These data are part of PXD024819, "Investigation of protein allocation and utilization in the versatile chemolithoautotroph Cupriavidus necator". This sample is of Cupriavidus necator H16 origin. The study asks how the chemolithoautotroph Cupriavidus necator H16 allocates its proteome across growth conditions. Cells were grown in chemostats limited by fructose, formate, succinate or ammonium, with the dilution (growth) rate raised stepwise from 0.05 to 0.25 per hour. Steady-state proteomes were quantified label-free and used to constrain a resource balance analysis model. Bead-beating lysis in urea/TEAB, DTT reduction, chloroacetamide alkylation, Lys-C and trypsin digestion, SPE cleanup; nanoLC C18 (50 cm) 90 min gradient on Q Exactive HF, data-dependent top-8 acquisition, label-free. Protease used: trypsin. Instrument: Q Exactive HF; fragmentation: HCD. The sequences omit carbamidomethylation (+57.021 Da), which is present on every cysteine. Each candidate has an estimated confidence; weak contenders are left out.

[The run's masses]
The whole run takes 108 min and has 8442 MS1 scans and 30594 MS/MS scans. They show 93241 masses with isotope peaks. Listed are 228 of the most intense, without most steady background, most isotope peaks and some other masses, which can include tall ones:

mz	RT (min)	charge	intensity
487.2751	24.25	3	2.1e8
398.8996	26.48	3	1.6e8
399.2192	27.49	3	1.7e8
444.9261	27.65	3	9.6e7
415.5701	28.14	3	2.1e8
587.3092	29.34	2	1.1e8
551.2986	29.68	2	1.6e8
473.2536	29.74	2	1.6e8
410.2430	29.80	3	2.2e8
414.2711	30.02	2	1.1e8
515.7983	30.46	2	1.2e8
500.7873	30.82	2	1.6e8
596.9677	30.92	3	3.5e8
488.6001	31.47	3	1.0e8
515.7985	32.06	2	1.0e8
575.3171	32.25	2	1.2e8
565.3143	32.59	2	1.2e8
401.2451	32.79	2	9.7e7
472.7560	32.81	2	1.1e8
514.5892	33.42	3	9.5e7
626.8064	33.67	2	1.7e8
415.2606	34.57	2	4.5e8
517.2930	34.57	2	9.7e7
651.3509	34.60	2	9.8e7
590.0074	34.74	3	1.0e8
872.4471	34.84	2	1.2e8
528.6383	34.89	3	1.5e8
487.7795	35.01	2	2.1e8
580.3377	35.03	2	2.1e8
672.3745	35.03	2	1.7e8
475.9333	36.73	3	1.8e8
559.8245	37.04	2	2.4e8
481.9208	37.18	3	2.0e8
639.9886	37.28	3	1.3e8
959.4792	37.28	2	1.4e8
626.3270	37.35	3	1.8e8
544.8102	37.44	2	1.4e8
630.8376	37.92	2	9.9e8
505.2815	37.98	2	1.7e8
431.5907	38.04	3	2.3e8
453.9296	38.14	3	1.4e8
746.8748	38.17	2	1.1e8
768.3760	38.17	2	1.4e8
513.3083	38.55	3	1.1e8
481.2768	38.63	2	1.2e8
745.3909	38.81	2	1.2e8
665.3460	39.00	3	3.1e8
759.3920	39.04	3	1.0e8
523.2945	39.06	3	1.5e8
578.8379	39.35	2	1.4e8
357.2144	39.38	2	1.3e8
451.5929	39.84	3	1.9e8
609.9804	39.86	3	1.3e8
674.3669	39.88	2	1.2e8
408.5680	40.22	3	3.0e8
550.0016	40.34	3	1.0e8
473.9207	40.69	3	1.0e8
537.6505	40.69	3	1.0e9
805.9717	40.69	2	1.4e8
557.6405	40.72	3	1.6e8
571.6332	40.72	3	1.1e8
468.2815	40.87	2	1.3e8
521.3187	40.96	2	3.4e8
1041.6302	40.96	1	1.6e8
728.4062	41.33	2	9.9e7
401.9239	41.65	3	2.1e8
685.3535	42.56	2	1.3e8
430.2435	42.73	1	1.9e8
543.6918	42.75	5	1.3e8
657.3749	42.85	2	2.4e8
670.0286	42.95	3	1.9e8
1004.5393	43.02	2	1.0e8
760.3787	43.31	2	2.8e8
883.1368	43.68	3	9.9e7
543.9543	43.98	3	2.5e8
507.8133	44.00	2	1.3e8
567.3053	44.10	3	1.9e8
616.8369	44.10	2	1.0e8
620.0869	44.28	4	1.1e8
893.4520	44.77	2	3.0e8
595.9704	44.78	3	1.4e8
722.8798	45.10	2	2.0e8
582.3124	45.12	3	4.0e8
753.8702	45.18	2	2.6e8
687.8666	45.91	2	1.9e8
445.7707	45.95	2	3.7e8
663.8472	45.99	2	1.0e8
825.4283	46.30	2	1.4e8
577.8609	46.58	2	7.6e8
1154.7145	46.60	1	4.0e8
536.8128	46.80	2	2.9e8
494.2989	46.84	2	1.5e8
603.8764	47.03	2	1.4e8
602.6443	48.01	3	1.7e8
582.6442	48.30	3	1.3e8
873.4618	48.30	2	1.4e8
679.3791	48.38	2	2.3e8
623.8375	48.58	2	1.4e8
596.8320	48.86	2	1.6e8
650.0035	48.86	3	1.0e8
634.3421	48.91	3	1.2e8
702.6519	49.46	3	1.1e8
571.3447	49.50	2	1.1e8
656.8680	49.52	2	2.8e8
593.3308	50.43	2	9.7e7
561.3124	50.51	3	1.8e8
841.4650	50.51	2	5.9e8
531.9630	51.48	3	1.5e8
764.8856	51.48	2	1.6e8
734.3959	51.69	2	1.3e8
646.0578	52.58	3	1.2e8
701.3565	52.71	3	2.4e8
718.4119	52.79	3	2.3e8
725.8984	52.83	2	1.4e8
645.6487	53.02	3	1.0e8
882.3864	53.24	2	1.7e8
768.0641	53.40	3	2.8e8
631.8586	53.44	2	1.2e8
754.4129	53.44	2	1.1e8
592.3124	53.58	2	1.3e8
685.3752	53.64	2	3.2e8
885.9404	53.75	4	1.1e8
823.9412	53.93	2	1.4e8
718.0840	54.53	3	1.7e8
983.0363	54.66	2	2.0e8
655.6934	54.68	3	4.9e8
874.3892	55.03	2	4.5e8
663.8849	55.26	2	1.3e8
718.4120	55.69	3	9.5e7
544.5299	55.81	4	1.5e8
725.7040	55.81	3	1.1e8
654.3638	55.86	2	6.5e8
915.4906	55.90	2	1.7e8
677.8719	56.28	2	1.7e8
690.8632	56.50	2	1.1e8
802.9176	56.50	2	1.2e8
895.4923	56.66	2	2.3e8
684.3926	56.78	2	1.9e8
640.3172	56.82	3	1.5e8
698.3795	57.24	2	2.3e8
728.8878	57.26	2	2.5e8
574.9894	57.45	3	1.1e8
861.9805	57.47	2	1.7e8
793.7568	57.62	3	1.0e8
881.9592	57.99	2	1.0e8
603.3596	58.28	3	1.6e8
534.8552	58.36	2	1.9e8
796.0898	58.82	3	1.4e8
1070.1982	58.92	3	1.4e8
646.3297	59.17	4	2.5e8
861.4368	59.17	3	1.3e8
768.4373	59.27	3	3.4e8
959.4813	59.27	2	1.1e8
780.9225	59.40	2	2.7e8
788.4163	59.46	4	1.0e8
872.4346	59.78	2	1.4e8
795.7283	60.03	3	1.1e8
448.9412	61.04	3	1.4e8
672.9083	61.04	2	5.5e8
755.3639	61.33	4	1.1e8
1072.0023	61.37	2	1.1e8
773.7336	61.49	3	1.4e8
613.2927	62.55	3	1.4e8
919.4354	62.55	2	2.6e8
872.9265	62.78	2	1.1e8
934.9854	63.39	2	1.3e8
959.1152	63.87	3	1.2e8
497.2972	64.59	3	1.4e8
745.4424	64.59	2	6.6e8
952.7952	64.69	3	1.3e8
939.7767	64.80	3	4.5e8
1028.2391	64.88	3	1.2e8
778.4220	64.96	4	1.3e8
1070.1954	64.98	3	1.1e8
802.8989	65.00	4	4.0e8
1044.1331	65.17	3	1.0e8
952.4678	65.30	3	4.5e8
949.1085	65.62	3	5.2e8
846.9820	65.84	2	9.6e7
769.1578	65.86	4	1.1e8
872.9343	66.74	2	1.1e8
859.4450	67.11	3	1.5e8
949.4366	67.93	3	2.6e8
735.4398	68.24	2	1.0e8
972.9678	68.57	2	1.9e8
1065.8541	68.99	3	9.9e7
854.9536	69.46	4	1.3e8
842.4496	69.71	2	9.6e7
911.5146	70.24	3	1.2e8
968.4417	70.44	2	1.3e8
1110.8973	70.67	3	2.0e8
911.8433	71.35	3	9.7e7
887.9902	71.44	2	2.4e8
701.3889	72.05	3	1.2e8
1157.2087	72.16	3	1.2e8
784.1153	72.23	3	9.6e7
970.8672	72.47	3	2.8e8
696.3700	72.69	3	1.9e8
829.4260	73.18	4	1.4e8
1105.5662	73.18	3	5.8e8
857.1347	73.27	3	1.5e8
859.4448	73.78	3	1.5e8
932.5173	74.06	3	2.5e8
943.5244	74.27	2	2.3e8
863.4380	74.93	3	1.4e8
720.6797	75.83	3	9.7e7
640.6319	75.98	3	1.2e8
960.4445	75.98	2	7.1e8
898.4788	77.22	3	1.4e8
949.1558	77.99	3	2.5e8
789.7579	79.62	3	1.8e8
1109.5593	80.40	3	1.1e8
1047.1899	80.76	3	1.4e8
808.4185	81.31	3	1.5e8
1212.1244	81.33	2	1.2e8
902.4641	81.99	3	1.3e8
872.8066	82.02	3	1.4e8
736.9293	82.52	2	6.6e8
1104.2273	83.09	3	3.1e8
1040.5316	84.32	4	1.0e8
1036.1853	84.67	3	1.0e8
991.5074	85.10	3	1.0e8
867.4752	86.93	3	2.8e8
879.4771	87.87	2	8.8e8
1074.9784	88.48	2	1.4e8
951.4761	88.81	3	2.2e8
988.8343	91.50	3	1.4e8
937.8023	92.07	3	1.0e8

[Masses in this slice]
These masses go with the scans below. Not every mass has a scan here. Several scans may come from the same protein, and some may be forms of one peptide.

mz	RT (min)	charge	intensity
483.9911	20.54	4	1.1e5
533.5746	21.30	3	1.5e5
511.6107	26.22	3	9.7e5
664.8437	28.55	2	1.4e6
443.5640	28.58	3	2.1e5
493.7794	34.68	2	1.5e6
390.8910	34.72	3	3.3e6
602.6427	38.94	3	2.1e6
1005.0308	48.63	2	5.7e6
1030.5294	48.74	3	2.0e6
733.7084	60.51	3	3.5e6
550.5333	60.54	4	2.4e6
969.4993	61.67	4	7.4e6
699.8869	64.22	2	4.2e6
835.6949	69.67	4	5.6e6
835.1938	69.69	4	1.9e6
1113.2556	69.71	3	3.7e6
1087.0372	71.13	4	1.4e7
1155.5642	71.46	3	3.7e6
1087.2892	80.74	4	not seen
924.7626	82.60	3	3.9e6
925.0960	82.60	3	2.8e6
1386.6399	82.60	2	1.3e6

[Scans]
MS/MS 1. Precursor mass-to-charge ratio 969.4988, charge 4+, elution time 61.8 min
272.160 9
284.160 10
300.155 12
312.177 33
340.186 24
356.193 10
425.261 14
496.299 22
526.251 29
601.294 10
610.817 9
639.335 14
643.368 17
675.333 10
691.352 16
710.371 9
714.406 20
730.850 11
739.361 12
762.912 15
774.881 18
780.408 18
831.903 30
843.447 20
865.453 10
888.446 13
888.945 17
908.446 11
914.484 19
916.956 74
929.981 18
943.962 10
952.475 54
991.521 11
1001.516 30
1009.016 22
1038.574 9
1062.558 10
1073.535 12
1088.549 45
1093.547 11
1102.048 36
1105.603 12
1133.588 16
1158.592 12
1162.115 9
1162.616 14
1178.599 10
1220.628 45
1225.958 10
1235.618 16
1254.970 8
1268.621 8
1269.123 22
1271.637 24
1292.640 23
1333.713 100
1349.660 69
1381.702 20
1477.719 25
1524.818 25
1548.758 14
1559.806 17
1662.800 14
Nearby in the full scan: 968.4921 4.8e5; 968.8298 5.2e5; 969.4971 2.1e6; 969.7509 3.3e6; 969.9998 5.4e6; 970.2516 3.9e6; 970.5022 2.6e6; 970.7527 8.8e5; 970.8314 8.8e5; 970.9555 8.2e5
Assignments: y2 +HR 312.177 | y3 +I 425.261 | y4 +A 496.299 | y5 +F 643.368 | y6 +A 714.406 | y7 +E 843.447 | y8 +A 914.484 | y9 +S 1001.516 | y10 +S 1088.549 | y11 +F 1235.618 | y12 +G 1292.640 | y13 +G 1349.660 | y13 2+ 675.333 | y14 +Q 1477.719 | y14 2+ 739.361 | y15 +A 1548.758 | y15 2+ 774.881 | y16 +N 1662.800 | y16 2+ 831.903 | y17 2+ +L 888.446 | y18 2+ +G 916.956 | y19 2+ +A 952.475 | y20 2+ +L 1009.016 | y21 2+ +E 1073.535 | y22 2+ +G 1102.048 | y23 2+ +L 1158.592 | y25 2+ +PE 1271.637 | b3 +LSA 272.160 | b11 1105.603 | b12 +D 1220.628 | b12 2+ 610.817 | b13 +L 1333.713 | b15 +PE 1559.806 | b15 2+ 780.408 | b17 2+ +LG 865.453 | b18 2+ +E 929.981 | y14-NH3 2+ 730.850 | y18-NH3 2+ 908.446 | y19-NH3 2+ 943.962 | int. ELG 300.155 | int. LPE 340.186 | int. AGVQ 356.193 | int. PELGE 526.251 | int. PELGEL 639.335 | y17 2+ 13C 888.945
Peptide matches:
1) LSAAGVQLEHVDLPELGELAGLNAQGGFSSAEAFAIHR, probability 0.99
From: Amidase (E6A55_07615, A0AAE6DG10)

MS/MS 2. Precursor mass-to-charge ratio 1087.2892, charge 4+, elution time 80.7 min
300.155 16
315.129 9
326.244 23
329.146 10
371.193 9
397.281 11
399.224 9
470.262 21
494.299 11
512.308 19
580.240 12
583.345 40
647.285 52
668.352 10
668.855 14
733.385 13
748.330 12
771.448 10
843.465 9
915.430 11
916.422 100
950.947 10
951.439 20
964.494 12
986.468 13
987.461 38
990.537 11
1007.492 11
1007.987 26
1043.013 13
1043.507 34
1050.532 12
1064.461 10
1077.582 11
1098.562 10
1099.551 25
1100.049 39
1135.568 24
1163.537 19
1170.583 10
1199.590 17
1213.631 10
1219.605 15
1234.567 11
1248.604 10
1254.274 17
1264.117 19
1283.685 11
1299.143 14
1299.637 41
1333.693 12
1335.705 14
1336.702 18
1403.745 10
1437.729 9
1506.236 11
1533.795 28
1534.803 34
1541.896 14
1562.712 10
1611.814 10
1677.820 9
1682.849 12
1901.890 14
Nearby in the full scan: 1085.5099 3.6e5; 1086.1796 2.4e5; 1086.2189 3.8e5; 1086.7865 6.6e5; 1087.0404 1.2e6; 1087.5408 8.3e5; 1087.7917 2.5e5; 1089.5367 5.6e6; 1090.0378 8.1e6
Assignments: y9 1099.551 | y18 2+ 1100.049 | b12 1336.702 | b14 +PT 1534.803 | b20 2+ 1199.590 | y16-H2O 2+ 964.494 | b11-H2O 1219.605 | b21-NH3 2+ 1248.604
Peptide matches:
1) FYLGEEAILSNVPTYMCRRPDDLQYVLDHMEELVVK isolated at M+3, probability 0.45
From: Circularly permuted type 2 ATP-grasp protein (H16_A1180, Q0KCF0), if the peptide is right

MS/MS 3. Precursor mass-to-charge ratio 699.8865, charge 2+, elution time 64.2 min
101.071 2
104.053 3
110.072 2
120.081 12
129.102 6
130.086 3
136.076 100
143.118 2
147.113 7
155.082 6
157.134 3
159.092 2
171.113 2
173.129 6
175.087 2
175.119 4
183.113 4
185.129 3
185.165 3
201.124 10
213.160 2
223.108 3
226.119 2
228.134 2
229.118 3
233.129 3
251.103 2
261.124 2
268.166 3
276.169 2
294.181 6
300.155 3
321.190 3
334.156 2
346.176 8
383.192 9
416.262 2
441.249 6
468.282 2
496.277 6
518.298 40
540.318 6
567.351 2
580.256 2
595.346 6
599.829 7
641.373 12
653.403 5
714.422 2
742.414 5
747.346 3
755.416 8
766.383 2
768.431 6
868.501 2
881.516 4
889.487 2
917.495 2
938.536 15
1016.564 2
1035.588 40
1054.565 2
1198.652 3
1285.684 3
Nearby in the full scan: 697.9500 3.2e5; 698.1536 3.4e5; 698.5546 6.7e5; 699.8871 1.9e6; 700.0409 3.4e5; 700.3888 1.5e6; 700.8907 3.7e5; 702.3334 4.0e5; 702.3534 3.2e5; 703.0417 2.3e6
Assignments: y1 +K 147.113 | y2 +F 294.181 | y3 +F 441.249 | y4 +V 540.318 | y5 +I 653.403 | y6 +D 768.431 | y7 +L 881.516 | y8 +G 938.536 | y9 +P 1035.588 | y9 2+ 518.298 | y10 +Y 1198.652 | y10 2+ 599.829 | y11 +S 1285.684 | b2 +LS 201.124 | y1-H2O 129.102 | y1-NH3 130.086 | y2-H2O 276.169 | b2-H2O 183.113 | b3-H2O 346.176 | a2 173.129 | int. GL-CO 143.118 | int. PG 155.082 | int. GL 171.113 | int. IV-CO 185.165 | int. IV 213.160 | int. SY-CO 223.108 | int. LD 229.118 | int. YP-CO 233.129 | int. SY 251.103 | int. YP 261.124 | int. PGL 268.166 | int. PGLD 383.192 | int. PGLDI 496.277 | int. PGLDIV 595.346 | imm(F) 120.081 | imm(Y) 136.076
Peptide matches:
1) LSYPGLDIVFFK, probability 0.99
From: Uncharacterized protein (PHG316, Q7WX26)

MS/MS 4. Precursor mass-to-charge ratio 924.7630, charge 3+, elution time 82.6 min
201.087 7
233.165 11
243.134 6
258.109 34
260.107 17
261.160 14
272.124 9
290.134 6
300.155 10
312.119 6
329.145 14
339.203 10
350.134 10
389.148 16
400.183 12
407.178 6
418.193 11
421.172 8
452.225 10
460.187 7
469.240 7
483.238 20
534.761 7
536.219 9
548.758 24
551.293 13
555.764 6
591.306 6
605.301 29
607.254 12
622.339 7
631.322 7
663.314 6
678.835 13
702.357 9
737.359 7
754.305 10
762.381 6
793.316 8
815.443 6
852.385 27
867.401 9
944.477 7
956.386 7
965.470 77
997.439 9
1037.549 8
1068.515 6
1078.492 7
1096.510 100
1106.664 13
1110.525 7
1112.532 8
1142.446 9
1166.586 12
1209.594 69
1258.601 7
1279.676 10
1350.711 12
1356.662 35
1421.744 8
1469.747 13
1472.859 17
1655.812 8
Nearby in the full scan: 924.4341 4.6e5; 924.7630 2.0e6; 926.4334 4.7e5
Assignments: y3 +EAA 290.134 | y4 +Q 418.193 | b4 452.225 | b5 +V 551.293 | b7 +AD 737.359 | b8 +D 852.385 | b9 +L 965.470 | b9 2+ 483.238 | b10 +M 1096.510 | b10 2+ 548.758 | b11 +L 1209.594 | b11 2+ 605.301 | b12 +F 1356.662 | b12 2+ 678.835 | b13 +L 1469.747 | b15 +GE 1655.812 | y3-H2O 272.124 | y4-H2O 400.183 | b10-H2O 1078.492 | a10 1068.515 | int. EA 201.087 | int. LF-CO 233.165 | int. QE 258.109 | int. MQ 260.107 | int. LF 261.160 | int. LGE 300.155 | int. QEA 329.145 | int. GEY 350.134 | int. MQE 389.148 | int. FMQ 407.178 | int. YGEA 421.172 | int. MQEA 460.187 | int. FMQE 536.219
Peptide matches:
1) VSHQVADDLMLFLGEYGEAFMQEAA isolated at M+1, probability 0.99
From: Uncharacterized protein (PHG316, Q7WX26)

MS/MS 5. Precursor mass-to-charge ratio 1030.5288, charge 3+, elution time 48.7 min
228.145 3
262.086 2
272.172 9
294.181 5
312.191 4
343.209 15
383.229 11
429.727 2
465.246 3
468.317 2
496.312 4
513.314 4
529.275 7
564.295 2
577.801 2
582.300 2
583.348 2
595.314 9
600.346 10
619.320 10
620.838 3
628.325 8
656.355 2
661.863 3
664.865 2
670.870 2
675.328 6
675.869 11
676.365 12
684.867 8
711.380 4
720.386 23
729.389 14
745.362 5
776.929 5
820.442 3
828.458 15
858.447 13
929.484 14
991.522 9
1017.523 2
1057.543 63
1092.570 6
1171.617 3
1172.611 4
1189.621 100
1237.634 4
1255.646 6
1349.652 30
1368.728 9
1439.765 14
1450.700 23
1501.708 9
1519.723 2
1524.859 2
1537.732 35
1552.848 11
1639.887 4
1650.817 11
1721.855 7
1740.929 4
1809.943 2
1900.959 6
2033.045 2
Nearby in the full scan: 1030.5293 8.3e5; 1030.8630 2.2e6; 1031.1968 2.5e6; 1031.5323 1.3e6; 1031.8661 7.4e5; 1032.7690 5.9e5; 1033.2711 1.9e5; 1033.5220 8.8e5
Assignments: y2 +PR 272.172 | y3 +A 343.209 | y5 +GI 513.314 | y6 +S 600.346 | y7 +E 729.389 | y8 +V 828.458 | y9 +Y 991.522 | y10 +T 1092.570 | y11 +P 1189.621 | y11 2+ 595.314 | y12 +C 1349.652 | y12 2+ 675.328 | y13 +T 1450.700 | y14 +S 1537.732 | y15 +L 1650.817 | y16 +A 1721.855 | y19 +PTL 2033.045 | b2 +AR 228.145 | b5 +PEQ 582.300 | b6 +Y 745.362 | b7 +I 858.447 | b7 2+ 429.727 | b8 +A 929.484 | b8 2+ 465.246 | b9 +Q 1057.543 | b9 2+ 529.275 | b10 2+ +P 577.801 | b11 +T 1255.646 | b11 2+ 628.325 | b12 +L 1368.728 | b12 2+ 684.867 | b13 +A 1439.765 | b13 2+ 720.386 | b14 +L 1552.848 | b14 2+ 776.929 | b15 +S 1639.887 | b15 2+ 820.442 | b16 +T 1740.929 | b17 +C 1900.959 | y7-H2O 711.380 | y11-H2O 1171.617 | y14-H2O 1519.723 | b11-H2O 1237.634 | b11-H2O 2+ 619.320 | b12-H2O 2+ 675.869 | a14 1524.859 | int. TC 262.086 | int. PTL-H2O 294.181 | int. PTL 312.191 | int. PTLA 383.229 | int. PTLAL 496.312 | int. PTLALS 583.348 | b12-H2O 2+ 13C 676.365 | y11-H2O 13C 1172.611
Peptide matches:
1) ARPEQYIAQPTLALSTCPTYVESGIAPR, probability 0.99
From: Circularly permuted type 2 ATP-grasp protein (H16_A1180, Q0KCF0)

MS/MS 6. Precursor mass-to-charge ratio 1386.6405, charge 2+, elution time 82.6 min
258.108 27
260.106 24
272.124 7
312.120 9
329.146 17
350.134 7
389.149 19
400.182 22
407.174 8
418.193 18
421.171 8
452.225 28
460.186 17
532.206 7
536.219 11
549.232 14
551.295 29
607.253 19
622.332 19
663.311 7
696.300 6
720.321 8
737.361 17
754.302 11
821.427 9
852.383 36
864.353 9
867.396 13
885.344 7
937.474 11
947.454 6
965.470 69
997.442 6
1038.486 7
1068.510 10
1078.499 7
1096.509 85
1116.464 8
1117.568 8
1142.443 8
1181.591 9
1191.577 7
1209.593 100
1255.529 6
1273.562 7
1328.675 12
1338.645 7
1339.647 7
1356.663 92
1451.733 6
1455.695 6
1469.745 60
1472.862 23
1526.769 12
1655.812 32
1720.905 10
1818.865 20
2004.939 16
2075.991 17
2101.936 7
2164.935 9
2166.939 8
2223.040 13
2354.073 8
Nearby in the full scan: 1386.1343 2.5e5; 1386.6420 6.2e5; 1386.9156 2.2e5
Assignments: y4 418.193 | y5 +M 549.232 | y6 +F 696.300 | y10 1116.464 | b4 452.225 | b5 +V 551.295 | b6 +A 622.332 | b7 +D 737.361 | b8 +D 852.383 | b9 +L 965.470 | b10 +M 1096.509 | b11 +L 1209.593 | b12 +F 1356.663 | b13 +L 1469.745 | b14 +G 1526.769 | b15 +E 1655.812 | b16 +Y 1818.865 | b18 +GE 2004.939 | b19 +A 2075.991 | b19 2+ 1038.486 | b20 +F 2223.040 | b21 +M 2354.073 | y3-H2O 272.124 | y4-H2O 400.182 | y5-NH3 532.206 | b9-H2O 947.454 | b10-H2O 1078.499 | b11-H2O 1191.577 | b12-H2O 1338.645 | b12-NH3 1339.647 | b13-H2O 1451.733 | a9 937.474 | a10 1068.510 | a11 1181.591 | int. QE 258.108 | int. MQ 260.106 | int. QEA 329.146 | int. GEY 350.134 | int. MQE 389.149 | int. FMQ 407.174 | int. YGEA 421.171 | int. MQEA 460.186 | int. FMQE 536.219
Peptide matches:
1) VSHQVADDLMLFLGEYGEAFMQEAA isolated at M+1, probability 0.99
From: Uncharacterized protein (PHG316, Q7WX26)

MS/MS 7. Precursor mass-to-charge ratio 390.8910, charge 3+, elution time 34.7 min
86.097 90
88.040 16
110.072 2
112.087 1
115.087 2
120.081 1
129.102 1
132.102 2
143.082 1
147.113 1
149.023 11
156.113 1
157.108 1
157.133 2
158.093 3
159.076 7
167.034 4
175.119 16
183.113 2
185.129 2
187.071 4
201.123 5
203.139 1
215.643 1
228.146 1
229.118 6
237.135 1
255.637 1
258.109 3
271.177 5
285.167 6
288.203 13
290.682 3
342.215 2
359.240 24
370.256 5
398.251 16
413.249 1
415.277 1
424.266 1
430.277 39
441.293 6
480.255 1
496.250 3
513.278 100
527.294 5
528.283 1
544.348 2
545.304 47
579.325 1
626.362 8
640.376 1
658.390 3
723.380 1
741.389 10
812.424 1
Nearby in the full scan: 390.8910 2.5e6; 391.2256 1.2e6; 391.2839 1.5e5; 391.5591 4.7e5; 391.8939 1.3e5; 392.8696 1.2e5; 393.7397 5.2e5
Assignments: y1 +R 175.119 | y2 +L 288.203 | y3 +A 359.240 | y4 +A 430.277 | y4 2+ 215.643 | y5 +D 545.304 | y6 +I 658.390 | b2 +RA 228.146 | b3 +G 285.167 | b4 +L 398.251 | b5 +D 513.278 | b6 +I 626.362 | b7 +D 741.389 | b8 +A 812.424 | y1-H2O 157.108 | y1-NH3 158.093 | y2-NH3 271.177 | y3-NH3 342.215 | y4-NH3 413.249 | y5-H2O 527.294 | y5-NH3 528.283 | y6-H2O 640.376 | b5-NH3 496.250 | b7-H2O 723.380 | a4 370.256 | int. AA-CO 115.087 | int. AA 143.082 | int. AL-CO 157.133 | int. DA-CO 159.076 | int. AL 185.129 | int. DA 187.071 | int. LD-CO 201.123 | int. LD 229.118 | int. DAA 258.109 | imm(L/I) 86.097 | imm(D) 88.040 | imm(R-NH3) 112.087
Peptide matches:
1) RAGLDIDAALR, probability 0.99
From: Uncharacterized protein (PHG316, Q7WX26)

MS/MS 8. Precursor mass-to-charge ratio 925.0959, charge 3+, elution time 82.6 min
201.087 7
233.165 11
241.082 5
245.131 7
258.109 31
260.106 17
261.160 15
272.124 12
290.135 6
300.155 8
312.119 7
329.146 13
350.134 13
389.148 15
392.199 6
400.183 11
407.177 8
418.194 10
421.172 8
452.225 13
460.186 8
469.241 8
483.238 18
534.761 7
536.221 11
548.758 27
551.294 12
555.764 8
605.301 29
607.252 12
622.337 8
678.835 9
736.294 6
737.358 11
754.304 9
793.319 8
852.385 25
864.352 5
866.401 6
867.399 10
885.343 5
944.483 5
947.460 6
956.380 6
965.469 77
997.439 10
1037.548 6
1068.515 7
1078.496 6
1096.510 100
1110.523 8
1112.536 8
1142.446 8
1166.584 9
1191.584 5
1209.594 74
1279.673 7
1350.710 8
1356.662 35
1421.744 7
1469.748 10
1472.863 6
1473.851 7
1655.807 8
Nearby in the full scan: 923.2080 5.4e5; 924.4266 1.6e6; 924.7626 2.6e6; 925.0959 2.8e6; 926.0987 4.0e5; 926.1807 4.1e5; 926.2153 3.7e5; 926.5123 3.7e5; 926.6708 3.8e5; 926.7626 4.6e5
Assignments: y3 +EAA 290.135 | y4 +Q 418.194 | b4 452.225 | b5 +V 551.294 | b6 +A 622.337 | b7 +D 737.358 | b8 +D 852.385 | b9 +L 965.469 | b9 2+ 483.238 | b10 +M 1096.510 | b10 2+ 548.758 | b11 +L 1209.594 | b11 2+ 605.301 | b12 +F 1356.662 | b12 2+ 678.835 | b13 +L 1469.748 | b15 +GE 1655.807 | y3-H2O 272.124 | y4-H2O 400.183 | b9-H2O 947.460 | b10-H2O 1078.496 | b11-H2O 1191.584 | a10 1068.515 | int. EA 201.087 | int. LF-CO 233.165 | int. LM 245.131 | int. QE 258.109 | int. MQ 260.106 | int. LF 261.160 | int. LGE 300.155 | int. QEA 329.146 | int. GEY 350.134 | int. MQE 389.148 | int. MLF 392.199 | int. FMQ 407.177 | int. YGEA 421.172 | int. MQEA 460.186 | int. FMQE 536.221
Peptide matches:
1) VSHQVADDLMLFLGEYGEAFMQEAA isolated at M+2, probability 0.99
From: Uncharacterized protein (PHG316, Q7WX26)

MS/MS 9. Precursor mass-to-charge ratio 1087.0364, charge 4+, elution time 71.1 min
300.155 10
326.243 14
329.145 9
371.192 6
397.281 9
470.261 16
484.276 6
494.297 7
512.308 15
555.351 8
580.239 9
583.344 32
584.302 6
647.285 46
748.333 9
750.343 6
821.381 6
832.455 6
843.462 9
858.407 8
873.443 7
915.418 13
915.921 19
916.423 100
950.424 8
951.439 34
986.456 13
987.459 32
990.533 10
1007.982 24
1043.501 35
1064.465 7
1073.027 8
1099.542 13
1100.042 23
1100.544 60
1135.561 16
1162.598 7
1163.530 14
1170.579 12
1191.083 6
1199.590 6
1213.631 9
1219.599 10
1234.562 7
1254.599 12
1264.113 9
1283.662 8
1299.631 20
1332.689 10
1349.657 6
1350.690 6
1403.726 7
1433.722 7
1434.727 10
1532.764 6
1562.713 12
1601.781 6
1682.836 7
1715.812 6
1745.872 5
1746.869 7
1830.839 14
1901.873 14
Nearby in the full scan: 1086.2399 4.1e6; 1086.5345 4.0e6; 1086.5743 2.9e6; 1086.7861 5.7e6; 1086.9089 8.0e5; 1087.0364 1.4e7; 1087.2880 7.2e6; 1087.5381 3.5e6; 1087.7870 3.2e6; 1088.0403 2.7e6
Assignments: y9 1099.542 | y18 2+ 1100.042 | b13 1433.722 | b18 2+ 1073.027 | b20 2+ +RP 1199.590 | y26-H2O 2+ 1601.781 | b11-H2O 1219.599 | b20-NH3 2+ 1191.083 | y18 2+ 13C 1100.544 | b13 13C 1434.727
Peptide matches:
1) FYLGEEAILSNVPTYMCRRPDDLQYVLDHMEELVVK isolated at M+2, probability 0.45
From: Circularly permuted type 2 ATP-grasp protein (H16_A1180, Q0KCF0), if the peptide is right

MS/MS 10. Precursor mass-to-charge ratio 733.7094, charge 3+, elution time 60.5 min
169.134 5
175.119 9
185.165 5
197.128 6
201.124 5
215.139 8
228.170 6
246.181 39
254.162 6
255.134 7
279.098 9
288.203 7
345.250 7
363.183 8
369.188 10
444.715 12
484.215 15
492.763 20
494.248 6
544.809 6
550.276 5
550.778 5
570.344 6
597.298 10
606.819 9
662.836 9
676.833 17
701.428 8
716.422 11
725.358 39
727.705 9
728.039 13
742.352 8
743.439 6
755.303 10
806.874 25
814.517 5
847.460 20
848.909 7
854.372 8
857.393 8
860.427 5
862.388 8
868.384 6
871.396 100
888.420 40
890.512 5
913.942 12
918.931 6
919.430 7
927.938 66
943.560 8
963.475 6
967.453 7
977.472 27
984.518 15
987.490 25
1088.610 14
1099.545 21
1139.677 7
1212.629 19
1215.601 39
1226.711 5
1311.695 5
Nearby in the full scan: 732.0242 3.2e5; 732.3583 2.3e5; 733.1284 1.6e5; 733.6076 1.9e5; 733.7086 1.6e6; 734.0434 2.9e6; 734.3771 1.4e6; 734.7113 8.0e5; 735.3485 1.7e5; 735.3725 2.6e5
Assignments: y2 +VK 246.181 | y3 +V 345.250 | y6 +EEL 716.422 | y7 +M 847.460 | y8 +H 984.518 | y8 2+ 492.763 | y9 +D 1099.545 | y9 2+ 550.276 | y10 +L 1212.629 | y10 2+ 606.819 | y11 +V 1311.695 | b2 +RP 254.162 | b3 +D 369.188 | b4 +D 484.215 | b5 +L 597.298 | b6 +Q 725.358 | b6 2+ 363.183 | b7 +Y 888.420 | b7 2+ 444.715 | b8 +V 987.490 | b8 2+ 494.248 | b10 +LD 1215.601 | b11 2+ +H 676.833 | b12 2+ +M 742.352 | b13 2+ +E 806.874 | b14 2+ +E 871.396 | b15 2+ +L 927.938 | b16 2+ +V 977.472 | y2-H2O 228.170 | y5-NH3 570.344 | b14-H2O 2+ 862.388 | b15-H2O 2+ 918.931 | b15-NH3 2+ 919.430 | a7 860.427 | prec-H2O 3+ 727.705 | prec-NH3 3+ 728.039 | y9 2+ 13C 550.778
Peptide matches:
1) RPDDLQYVLDHMEELVVK, probability 0.99
From: Circularly permuted type 2 ATP-grasp protein (H16_A1180, Q0KCF0)

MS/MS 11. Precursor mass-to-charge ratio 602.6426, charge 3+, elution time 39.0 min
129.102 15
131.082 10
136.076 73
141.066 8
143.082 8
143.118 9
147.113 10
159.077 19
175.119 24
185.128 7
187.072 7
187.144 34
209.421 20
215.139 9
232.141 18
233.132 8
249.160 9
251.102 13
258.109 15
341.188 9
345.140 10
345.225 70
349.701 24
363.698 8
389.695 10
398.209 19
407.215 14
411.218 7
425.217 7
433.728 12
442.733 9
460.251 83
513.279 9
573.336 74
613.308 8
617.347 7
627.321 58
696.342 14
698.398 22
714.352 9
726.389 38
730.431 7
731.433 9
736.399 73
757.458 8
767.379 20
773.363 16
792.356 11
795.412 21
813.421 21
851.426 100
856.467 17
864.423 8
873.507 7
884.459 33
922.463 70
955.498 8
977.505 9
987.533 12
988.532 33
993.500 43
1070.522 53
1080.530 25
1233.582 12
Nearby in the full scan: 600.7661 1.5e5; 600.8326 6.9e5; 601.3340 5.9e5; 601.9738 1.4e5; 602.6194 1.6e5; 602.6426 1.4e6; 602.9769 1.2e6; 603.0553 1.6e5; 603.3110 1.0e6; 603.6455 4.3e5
Assignments: y1 +R 175.119 | y2 +G 232.141 | y3 +L 345.225 | y4 +D 460.251 | y5 +I 573.336 | y6 +Y 736.399 | y7 +D 851.426 | y8 +A 922.463 | y9 +A 993.500 | y10 +S 1080.530 | b5 513.279 | b6 +N 627.321 | b7 +V 726.389 | b7 2+ 363.698 | b8 +S 813.421 | b8 2+ 407.215 | b9 +A 884.459 | b9 2+ 442.733 | b10 +A 955.498 | b11 +D 1070.522 | b12 +Y 1233.582 | b4-NH3 425.217 | b8-H2O 795.412 | b8-H2O 2+ 398.209 | b9-H2O 2+ 433.728 | a7 698.398 | a9 856.467 | int. SA-CO 131.082 | int. SA-H2O 141.066 | int. AA 143.082 | int. SA 159.077 | int. AD 187.072 | int. AAD 258.109 | int. SAAD 345.140 | imm(Y) 136.076
Peptide matches:
1) IDRGANVSAADYIDLGR, probability 0.99
From: Amidase (E6A55_07615, A0AAE6DG10)

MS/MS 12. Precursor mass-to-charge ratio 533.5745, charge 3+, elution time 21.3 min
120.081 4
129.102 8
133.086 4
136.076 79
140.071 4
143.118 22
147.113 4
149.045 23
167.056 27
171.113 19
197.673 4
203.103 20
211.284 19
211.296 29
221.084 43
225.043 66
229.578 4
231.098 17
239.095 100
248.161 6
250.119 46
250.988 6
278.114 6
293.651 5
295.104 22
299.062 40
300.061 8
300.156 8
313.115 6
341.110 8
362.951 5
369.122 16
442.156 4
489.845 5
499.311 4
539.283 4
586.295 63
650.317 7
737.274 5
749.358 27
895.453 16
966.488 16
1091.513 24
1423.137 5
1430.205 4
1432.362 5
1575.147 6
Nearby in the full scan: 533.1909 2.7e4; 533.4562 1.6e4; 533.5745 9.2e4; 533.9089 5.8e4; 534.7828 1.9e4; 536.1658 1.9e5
Assignments: y1 +K 147.113 | y2 +T 248.161 | y6 586.295 | y6 2+ 293.651 | y7 +Y 749.358 | y11 1091.513 | b2 +NY 278.114 | b7 737.274 | y1-H2O 129.102 | a2 250.119 | imm(Y) 136.076
Peptide matches:
1) NYTEGGDLYGGSHTK, probability 0.99
From: Uncharacterized protein (H16_A1359, Q0KBX4)

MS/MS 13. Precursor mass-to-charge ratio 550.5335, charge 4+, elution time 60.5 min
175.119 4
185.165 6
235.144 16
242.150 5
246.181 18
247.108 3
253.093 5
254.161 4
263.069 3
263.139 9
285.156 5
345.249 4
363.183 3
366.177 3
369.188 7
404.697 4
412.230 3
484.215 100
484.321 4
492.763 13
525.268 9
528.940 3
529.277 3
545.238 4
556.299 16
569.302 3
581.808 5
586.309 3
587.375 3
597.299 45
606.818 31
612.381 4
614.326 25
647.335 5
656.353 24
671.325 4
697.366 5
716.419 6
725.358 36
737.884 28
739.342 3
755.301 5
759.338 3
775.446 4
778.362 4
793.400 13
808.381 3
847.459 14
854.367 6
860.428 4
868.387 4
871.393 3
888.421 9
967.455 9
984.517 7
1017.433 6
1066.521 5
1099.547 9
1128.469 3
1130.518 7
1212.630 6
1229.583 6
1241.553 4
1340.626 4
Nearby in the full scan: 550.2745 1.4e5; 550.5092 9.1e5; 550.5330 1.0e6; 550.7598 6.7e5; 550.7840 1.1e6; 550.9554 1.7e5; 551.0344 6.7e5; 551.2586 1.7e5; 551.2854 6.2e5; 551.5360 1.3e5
The same neutral mass as scan 10, in a different charge state and at about the same time. Recurring here: scan 10's y3, y6, y7, y8, y8 2+, y9, y10 and y10 2+.
Assignments: y2 +VK 246.181 | y3 +V 345.249 | y5 +EL 587.375 | y6 +E 716.419 | y7 +M 847.459 | y8 +H 984.517 | y8 2+ 492.763 | y9 +D 1099.547 | y10 +L 1212.630 | y10 2+ 606.818 | y11 2+ +V 656.353 | y12 2+ +Y 737.884 | b2 +RP 254.161 | b3 +D 369.188 | b4 +D 484.215 | b5 +L 597.299 | b6 +Q 725.358 | b6 2+ 363.183 | b7 +Y 888.421 | b14 2+ 871.393 | y13-NH3 2+ 793.400 | a5 569.302 | a6 697.366 | a7 860.428 | int. YV-CO 235.144 | int. LQ 242.150 | int. DH 253.093 | int. YV 263.139 | int. LDH 366.177
Peptide matches:
1) RPDDLQYVLDHMEELVVK, probability 0.99
From: Circularly permuted type 2 ATP-grasp protein (H16_A1180, Q0KCF0)

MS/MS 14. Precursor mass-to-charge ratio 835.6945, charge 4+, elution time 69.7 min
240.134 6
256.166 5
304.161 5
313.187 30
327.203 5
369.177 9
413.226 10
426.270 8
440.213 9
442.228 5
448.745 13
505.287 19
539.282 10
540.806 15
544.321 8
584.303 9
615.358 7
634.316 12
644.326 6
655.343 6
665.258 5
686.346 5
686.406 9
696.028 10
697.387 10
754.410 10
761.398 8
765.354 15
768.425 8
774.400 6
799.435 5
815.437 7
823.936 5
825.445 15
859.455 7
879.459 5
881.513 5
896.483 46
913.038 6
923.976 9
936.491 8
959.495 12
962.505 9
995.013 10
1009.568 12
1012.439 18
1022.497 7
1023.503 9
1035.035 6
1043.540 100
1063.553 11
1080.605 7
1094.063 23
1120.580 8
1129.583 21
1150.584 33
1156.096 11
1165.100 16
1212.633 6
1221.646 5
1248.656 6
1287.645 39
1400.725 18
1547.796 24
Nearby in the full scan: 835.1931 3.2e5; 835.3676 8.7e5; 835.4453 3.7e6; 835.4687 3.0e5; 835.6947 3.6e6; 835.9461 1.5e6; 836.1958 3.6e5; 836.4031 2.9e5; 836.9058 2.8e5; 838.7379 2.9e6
Assignments: y5 544.321 | y6 +A 615.358 | y8 +EA 815.437 | y9 +F 962.505 | y10 +T 1063.553 | y11 +S 1150.584 | y12 +H 1287.645 | y12 2+ 644.326 | y13 +L 1400.725 | y14 +F 1547.796 | y14 2+ 774.400 | y15 2+ +V 823.936 | y16 2+ +A 859.455 | y17 2+ +E 923.976 | y18 2+ +A 959.495 | y19 2+ +A 995.013 | y20 2+ +P 1043.540 | y20 3+ 696.028 | y21 2+ +T 1094.063 | y22 2+ +A 1129.583 | y23 2+ +A 1165.100 | y24 2+ +L 1221.646 | b3 +AQI 313.187 | b4 +I 426.270 | b7 +EQA 754.410 | b8 +A 825.445 | b9 +A 896.483 | b10 +L 1009.568 | b11 +A 1080.605 | y20-NH3 2+ 1035.035 | y22-H2O 2+ 1120.580 | y23-H2O 2+ 1156.096 | y24-H2O 2+ 1212.633 | y25-NH3 2+ 1248.656 | b9-NH3 879.459 | int. PAA 240.134 | int. AAL 256.166 | int. AAAL 327.203 | int. PAAE 369.177 | int. PAAEA 440.213 | int. IEQA 442.228 | int. PAAEAV 539.282
Peptide matches:
1) AQIIEQAAALAATPAAEAVFLHSTFEAAAQVAR isolated at M+2, probability 0.99
From: Amidase (E6A55_07615, A0AAE6DG10)

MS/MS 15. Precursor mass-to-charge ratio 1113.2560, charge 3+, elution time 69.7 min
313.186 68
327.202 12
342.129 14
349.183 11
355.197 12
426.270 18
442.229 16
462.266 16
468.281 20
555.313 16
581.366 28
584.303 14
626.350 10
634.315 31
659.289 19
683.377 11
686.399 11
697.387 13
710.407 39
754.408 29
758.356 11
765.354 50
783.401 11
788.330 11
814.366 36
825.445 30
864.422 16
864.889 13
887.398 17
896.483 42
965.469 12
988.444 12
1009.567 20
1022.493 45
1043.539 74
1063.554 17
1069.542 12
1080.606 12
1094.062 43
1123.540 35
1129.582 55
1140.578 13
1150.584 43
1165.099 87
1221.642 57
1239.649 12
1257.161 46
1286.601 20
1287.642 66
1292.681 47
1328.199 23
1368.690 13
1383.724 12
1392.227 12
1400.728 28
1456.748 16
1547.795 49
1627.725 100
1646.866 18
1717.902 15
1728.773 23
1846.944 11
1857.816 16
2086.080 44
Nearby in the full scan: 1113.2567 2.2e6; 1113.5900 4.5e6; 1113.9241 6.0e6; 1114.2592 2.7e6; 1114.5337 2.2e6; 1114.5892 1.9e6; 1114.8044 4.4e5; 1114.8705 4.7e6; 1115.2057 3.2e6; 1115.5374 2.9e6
Assignments: y7 686.399 | y10 +TFE 1063.554 | y11 +S 1150.584 | y12 +H 1287.642 | y13 +L 1400.728 | y14 +F 1547.795 | y15 +V 1646.866 | y16 +A 1717.902 | y17 +E 1846.944 | y20 +PAA 2086.080 | y20 2+ 1043.539 | y21 2+ +T 1094.062 | y22 2+ +A 1129.582 | y23 2+ +A 1165.099 | y24 2+ +L 1221.642 | y25 2+ +A 1257.161 | y26 2+ +A 1292.681 | y27 2+ +A 1328.199 | y28 2+ +Q 1392.227 | y29 2+ +E 1456.748 | b3 +AQI 313.186 | b4 +I 426.270 | b5 +E 555.313 | b6 +Q 683.377 | b7 +A 754.408 | b8 +A 825.445 | b9 +A 896.483 | b10 +L 1009.567 | b11 +A 1080.606 | int. AAAL 327.202 | int. IEQA 442.229
Peptide matches:
1) AQIIEQAAALAATPAAEAVFLHSTFEAAAQVAR, probability 0.99
From: Amidase (E6A55_07615, A0AAE6DG10)

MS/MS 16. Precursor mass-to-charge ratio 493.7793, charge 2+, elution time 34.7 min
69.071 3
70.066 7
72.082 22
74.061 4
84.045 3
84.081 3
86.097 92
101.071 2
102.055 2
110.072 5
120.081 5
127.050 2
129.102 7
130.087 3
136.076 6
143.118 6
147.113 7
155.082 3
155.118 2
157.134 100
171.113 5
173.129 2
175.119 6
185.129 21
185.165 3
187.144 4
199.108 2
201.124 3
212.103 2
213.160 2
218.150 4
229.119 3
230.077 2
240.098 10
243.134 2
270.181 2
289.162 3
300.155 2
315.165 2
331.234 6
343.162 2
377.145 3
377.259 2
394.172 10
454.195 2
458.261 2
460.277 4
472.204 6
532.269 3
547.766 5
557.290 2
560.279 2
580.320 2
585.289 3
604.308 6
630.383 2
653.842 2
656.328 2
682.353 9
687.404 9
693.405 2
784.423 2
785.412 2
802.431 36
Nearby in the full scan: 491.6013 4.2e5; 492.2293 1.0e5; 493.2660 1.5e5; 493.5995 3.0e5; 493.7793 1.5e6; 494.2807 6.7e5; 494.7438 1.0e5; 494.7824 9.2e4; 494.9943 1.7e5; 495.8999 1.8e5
Assignments: y1 +K 147.113 | y3 +AL 331.234 | y6 +IDA 630.383 | y8 +GD 802.431 | y9 2+ +L 458.261 | b2 +AL 185.129 | b6 585.289 | b7 +A 656.328 | y1-H2O 129.102 | y1-NH3 130.087 | y8-H2O 784.423 | y8-NH3 785.412 | a2 157.134 | a6 557.290 | int. LG-CO 143.118 | int. LG 171.113 | int. DI-CO 201.124 | int. DI 229.119 | int. IDA 300.155 | imm(K-NH3) 84.081 | imm(L/I) 86.097
Peptide matches:
1) ALGDIDAALK, probability 0.75

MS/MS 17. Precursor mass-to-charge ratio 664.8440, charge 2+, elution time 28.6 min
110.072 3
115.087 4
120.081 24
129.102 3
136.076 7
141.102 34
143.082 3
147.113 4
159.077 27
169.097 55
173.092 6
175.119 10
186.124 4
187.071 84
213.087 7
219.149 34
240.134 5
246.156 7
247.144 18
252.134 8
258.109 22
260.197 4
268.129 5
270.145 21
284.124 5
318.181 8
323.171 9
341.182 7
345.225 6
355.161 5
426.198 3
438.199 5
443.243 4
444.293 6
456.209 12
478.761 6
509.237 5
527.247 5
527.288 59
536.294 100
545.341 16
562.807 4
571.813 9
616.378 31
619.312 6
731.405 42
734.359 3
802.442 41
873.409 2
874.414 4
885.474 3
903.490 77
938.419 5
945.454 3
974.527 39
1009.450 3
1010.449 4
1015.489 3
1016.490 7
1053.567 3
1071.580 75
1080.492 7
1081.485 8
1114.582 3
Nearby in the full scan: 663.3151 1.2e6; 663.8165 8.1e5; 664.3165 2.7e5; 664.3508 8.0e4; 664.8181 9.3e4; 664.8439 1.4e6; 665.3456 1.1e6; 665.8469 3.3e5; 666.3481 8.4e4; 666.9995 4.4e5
Assignments: y1 +R 175.119 | y2 +A 246.156 | y3 +V 345.225 | y4 +V 444.293 | y5 +T 545.341 | y6 +A 616.378 | y7 +D 731.405 | y8 +A 802.442 | y9 +T 903.490 | y10 +A 974.527 | y11 +P 1071.580 | y11 2+ 536.294 | y12 2+ +A 571.813 | b2 +DA 187.071 | b3 +A 258.109 | b4 +P 355.161 | b5 +A 426.198 | b6 +T 527.247 | y9-H2O 885.474 | y9-H2O 2+ 443.243 | y10-H2O 2+ 478.761 | y11-H2O 1053.567 | y11-H2O 2+ 527.288 | y12-H2O 2+ 562.807 | b6-H2O 509.237 | a2 159.077 | int. AA-CO 115.087 | int. AP-CO 141.102 | int. AA 143.082 | int. AP 169.097 | int. AT 173.092 | int. AAP 240.134 | int. PAT-H2O 252.134 | int. PAT 270.145 | int. APAT 341.182 | int. PATAD 456.209
Peptide matches:
1) DAAPATADATVVAR, probability 0.99
From: Amidase (E6A55_07615, A0AAE6DG10)

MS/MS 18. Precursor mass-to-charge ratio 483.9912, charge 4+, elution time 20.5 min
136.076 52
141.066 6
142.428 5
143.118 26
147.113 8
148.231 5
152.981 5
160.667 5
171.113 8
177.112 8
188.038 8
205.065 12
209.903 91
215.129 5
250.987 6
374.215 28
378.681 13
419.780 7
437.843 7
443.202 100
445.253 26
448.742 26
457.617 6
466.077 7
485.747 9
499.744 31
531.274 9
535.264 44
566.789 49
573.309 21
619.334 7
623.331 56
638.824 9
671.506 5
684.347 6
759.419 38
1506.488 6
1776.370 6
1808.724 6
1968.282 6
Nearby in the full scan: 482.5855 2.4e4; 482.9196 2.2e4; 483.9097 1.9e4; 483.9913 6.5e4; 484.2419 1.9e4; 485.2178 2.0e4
Assignments: y3 +AQR 374.215 | y4 +A 445.253 | y5 +Q 573.309 | b8 2+ 378.681 | b9 2+ +E 443.202 | b10 2+ +L 499.744 | b11 2+ +A 535.264 | y6-NH3 684.347 | imm(Y) 136.076
Peptide matches:
1) RYGGHGGAELAYQQAAQR, probability 0.90
From: Uncharacterized protein (PHG316, Q7WX26)

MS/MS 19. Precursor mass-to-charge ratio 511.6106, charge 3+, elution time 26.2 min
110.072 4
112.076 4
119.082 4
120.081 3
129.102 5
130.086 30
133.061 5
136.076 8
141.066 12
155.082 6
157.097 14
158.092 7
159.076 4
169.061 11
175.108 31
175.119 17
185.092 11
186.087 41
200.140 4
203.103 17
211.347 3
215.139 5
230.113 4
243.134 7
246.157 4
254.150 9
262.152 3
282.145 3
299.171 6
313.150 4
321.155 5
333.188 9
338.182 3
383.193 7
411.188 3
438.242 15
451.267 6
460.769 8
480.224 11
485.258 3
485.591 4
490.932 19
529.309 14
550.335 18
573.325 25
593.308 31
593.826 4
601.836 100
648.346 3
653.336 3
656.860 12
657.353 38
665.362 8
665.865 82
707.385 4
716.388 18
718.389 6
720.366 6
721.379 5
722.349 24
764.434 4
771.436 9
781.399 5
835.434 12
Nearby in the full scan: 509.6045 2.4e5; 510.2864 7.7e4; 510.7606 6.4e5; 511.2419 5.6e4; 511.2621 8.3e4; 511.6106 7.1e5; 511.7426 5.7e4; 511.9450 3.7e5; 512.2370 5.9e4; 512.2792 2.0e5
Assignments: y1 +R 175.119 | y2 +Y 338.182 | y3 +I 451.267 | y4 +V 550.335 | y5 +D 665.362 | y5 2+ 333.188 | y6 +V 764.434 | y7 2+ +R 460.769 | y9 2+ +PQ 573.325 | y10 2+ +G 601.836 | y11 2+ +Q 665.865 | y12 2+ +T 716.388 | b2 +TT 203.103 | y1-NH3 158.092 | y2-NH3 321.155 | y11-H2O 2+ 656.860 | y11-NH3 2+ 657.353 | y12-H2O 2+ 707.385 | b2-H2O 185.092 | b3-H2O 313.150 | a2 175.108 | int. GP 155.082 | int. TQ 230.113 | imm(Y) 136.076
Peptide matches:
1) TTQGPQRVDVIYR, probability 0.99
From: Circularly permuted type 2 ATP-grasp protein (H16_A1180, Q0KCF0)
Probably mixed in: ANLELM[+15.9949]ASR/2 at m/z 510.76, with b2 186.087 | y2 262.152 | b3 299.171 | y4 480.224 | y5 593.308 | y6 722.349 | y7 835.434

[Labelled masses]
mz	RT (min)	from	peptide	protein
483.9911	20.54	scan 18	RYGGHGGAELAYQQAAQR	PHG316
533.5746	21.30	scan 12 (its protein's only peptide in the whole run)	NYTEGGDLYGGSHTK	Uncharacterized protein (Q0KBX4) (rests on one peptide)
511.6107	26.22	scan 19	TTQGPQRVDVIYR	Circularly permuted type 2 ATP-grasp protein (Q0KCF0)
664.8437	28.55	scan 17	DAAPATADATVVAR	Amidase (A0AAE6DG10)
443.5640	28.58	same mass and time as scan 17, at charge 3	DAAPATADATVVAR	Amidase (A0AAE6DG10)
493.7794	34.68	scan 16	ALGDIDAALK (uncertain)	-
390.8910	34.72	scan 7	RAGLDIDAALR	PHG316
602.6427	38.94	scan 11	IDRGANVSAADYIDLGR	Amidase (A0AAE6DG10)
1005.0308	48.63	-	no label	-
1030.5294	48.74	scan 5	ARPEQYIAQPTLALSTCPTYVESGIAPR	Circularly permuted type 2 ATP-grasp protein (Q0KCF0)
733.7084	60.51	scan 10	RPDDLQYVLDHMEELVVK	Circularly permuted type 2 ATP-grasp protein (Q0KCF0)
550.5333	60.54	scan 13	RPDDLQYVLDHMEELVVK	Circularly permuted type 2 ATP-grasp protein (Q0KCF0)
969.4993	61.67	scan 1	LSAAGVQLEHVDLPELGELAGLNAQGGFSSAEAFAIHR	Amidase (A0AAE6DG10)
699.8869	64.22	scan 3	LSYPGLDIVFFK	PHG316
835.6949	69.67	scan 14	AQIIEQAAALAATPAAEAVFLHSTFEAAAQVAR isolated at M+2	Amidase (A0AAE6DG10)
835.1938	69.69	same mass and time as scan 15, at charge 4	AQIIEQAAALAATPAAEAVFLHSTFEAAAQVAR	Amidase (A0AAE6DG10)
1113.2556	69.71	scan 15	AQIIEQAAALAATPAAEAVFLHSTFEAAAQVAR	Amidase (A0AAE6DG10)
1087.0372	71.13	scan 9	FYLGEEAILSNVPTYMCRRPDDLQYVLDHMEELVVK isolated at M+2 (only a guess)	Circularly permuted type 2 ATP-grasp protein (Q0KCF0), if the peptide is right
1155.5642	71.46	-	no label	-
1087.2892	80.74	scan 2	FYLGEEAILSNVPTYMCRRPDDLQYVLDHMEELVVK isolated at M+3 (only a guess)	Circularly permuted type 2 ATP-grasp protein (Q0KCF0), if the peptide is right
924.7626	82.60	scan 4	VSHQVADDLMLFLGEYGEAFMQEAA isolated at M+1	PHG316
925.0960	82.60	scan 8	VSHQVADDLMLFLGEYGEAFMQEAA isolated at M+2	PHG316
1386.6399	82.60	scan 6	VSHQVADDLMLFLGEYGEAFMQEAA isolated at M+1	PHG316

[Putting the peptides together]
- Scans 1, 11, 14, 15 and 17: 4 peptides of Amidase (E6A55_07615, A0AAE6DG10). These scans cover residues 23-55, 97-110, 276-313 and 331-347 of its 454 residues.
- Scans 3, 4, 6, 7, 8 and 18: 4 peptides of Uncharacterized protein (PHG316, Q7WX26). These scans cover residues 89-99, 116-133, 219-230 and 237-261 of its 261 residues.
- Scans 5, 10, 13 and 19: 3 peptides of Circularly permuted type 2 ATP-grasp protein (H16_A1180, Q0KCF0). These scans cover residues 280-292, 368-385 and 415-442 of its 491 residues. Scans 2 and 9 may belong here too.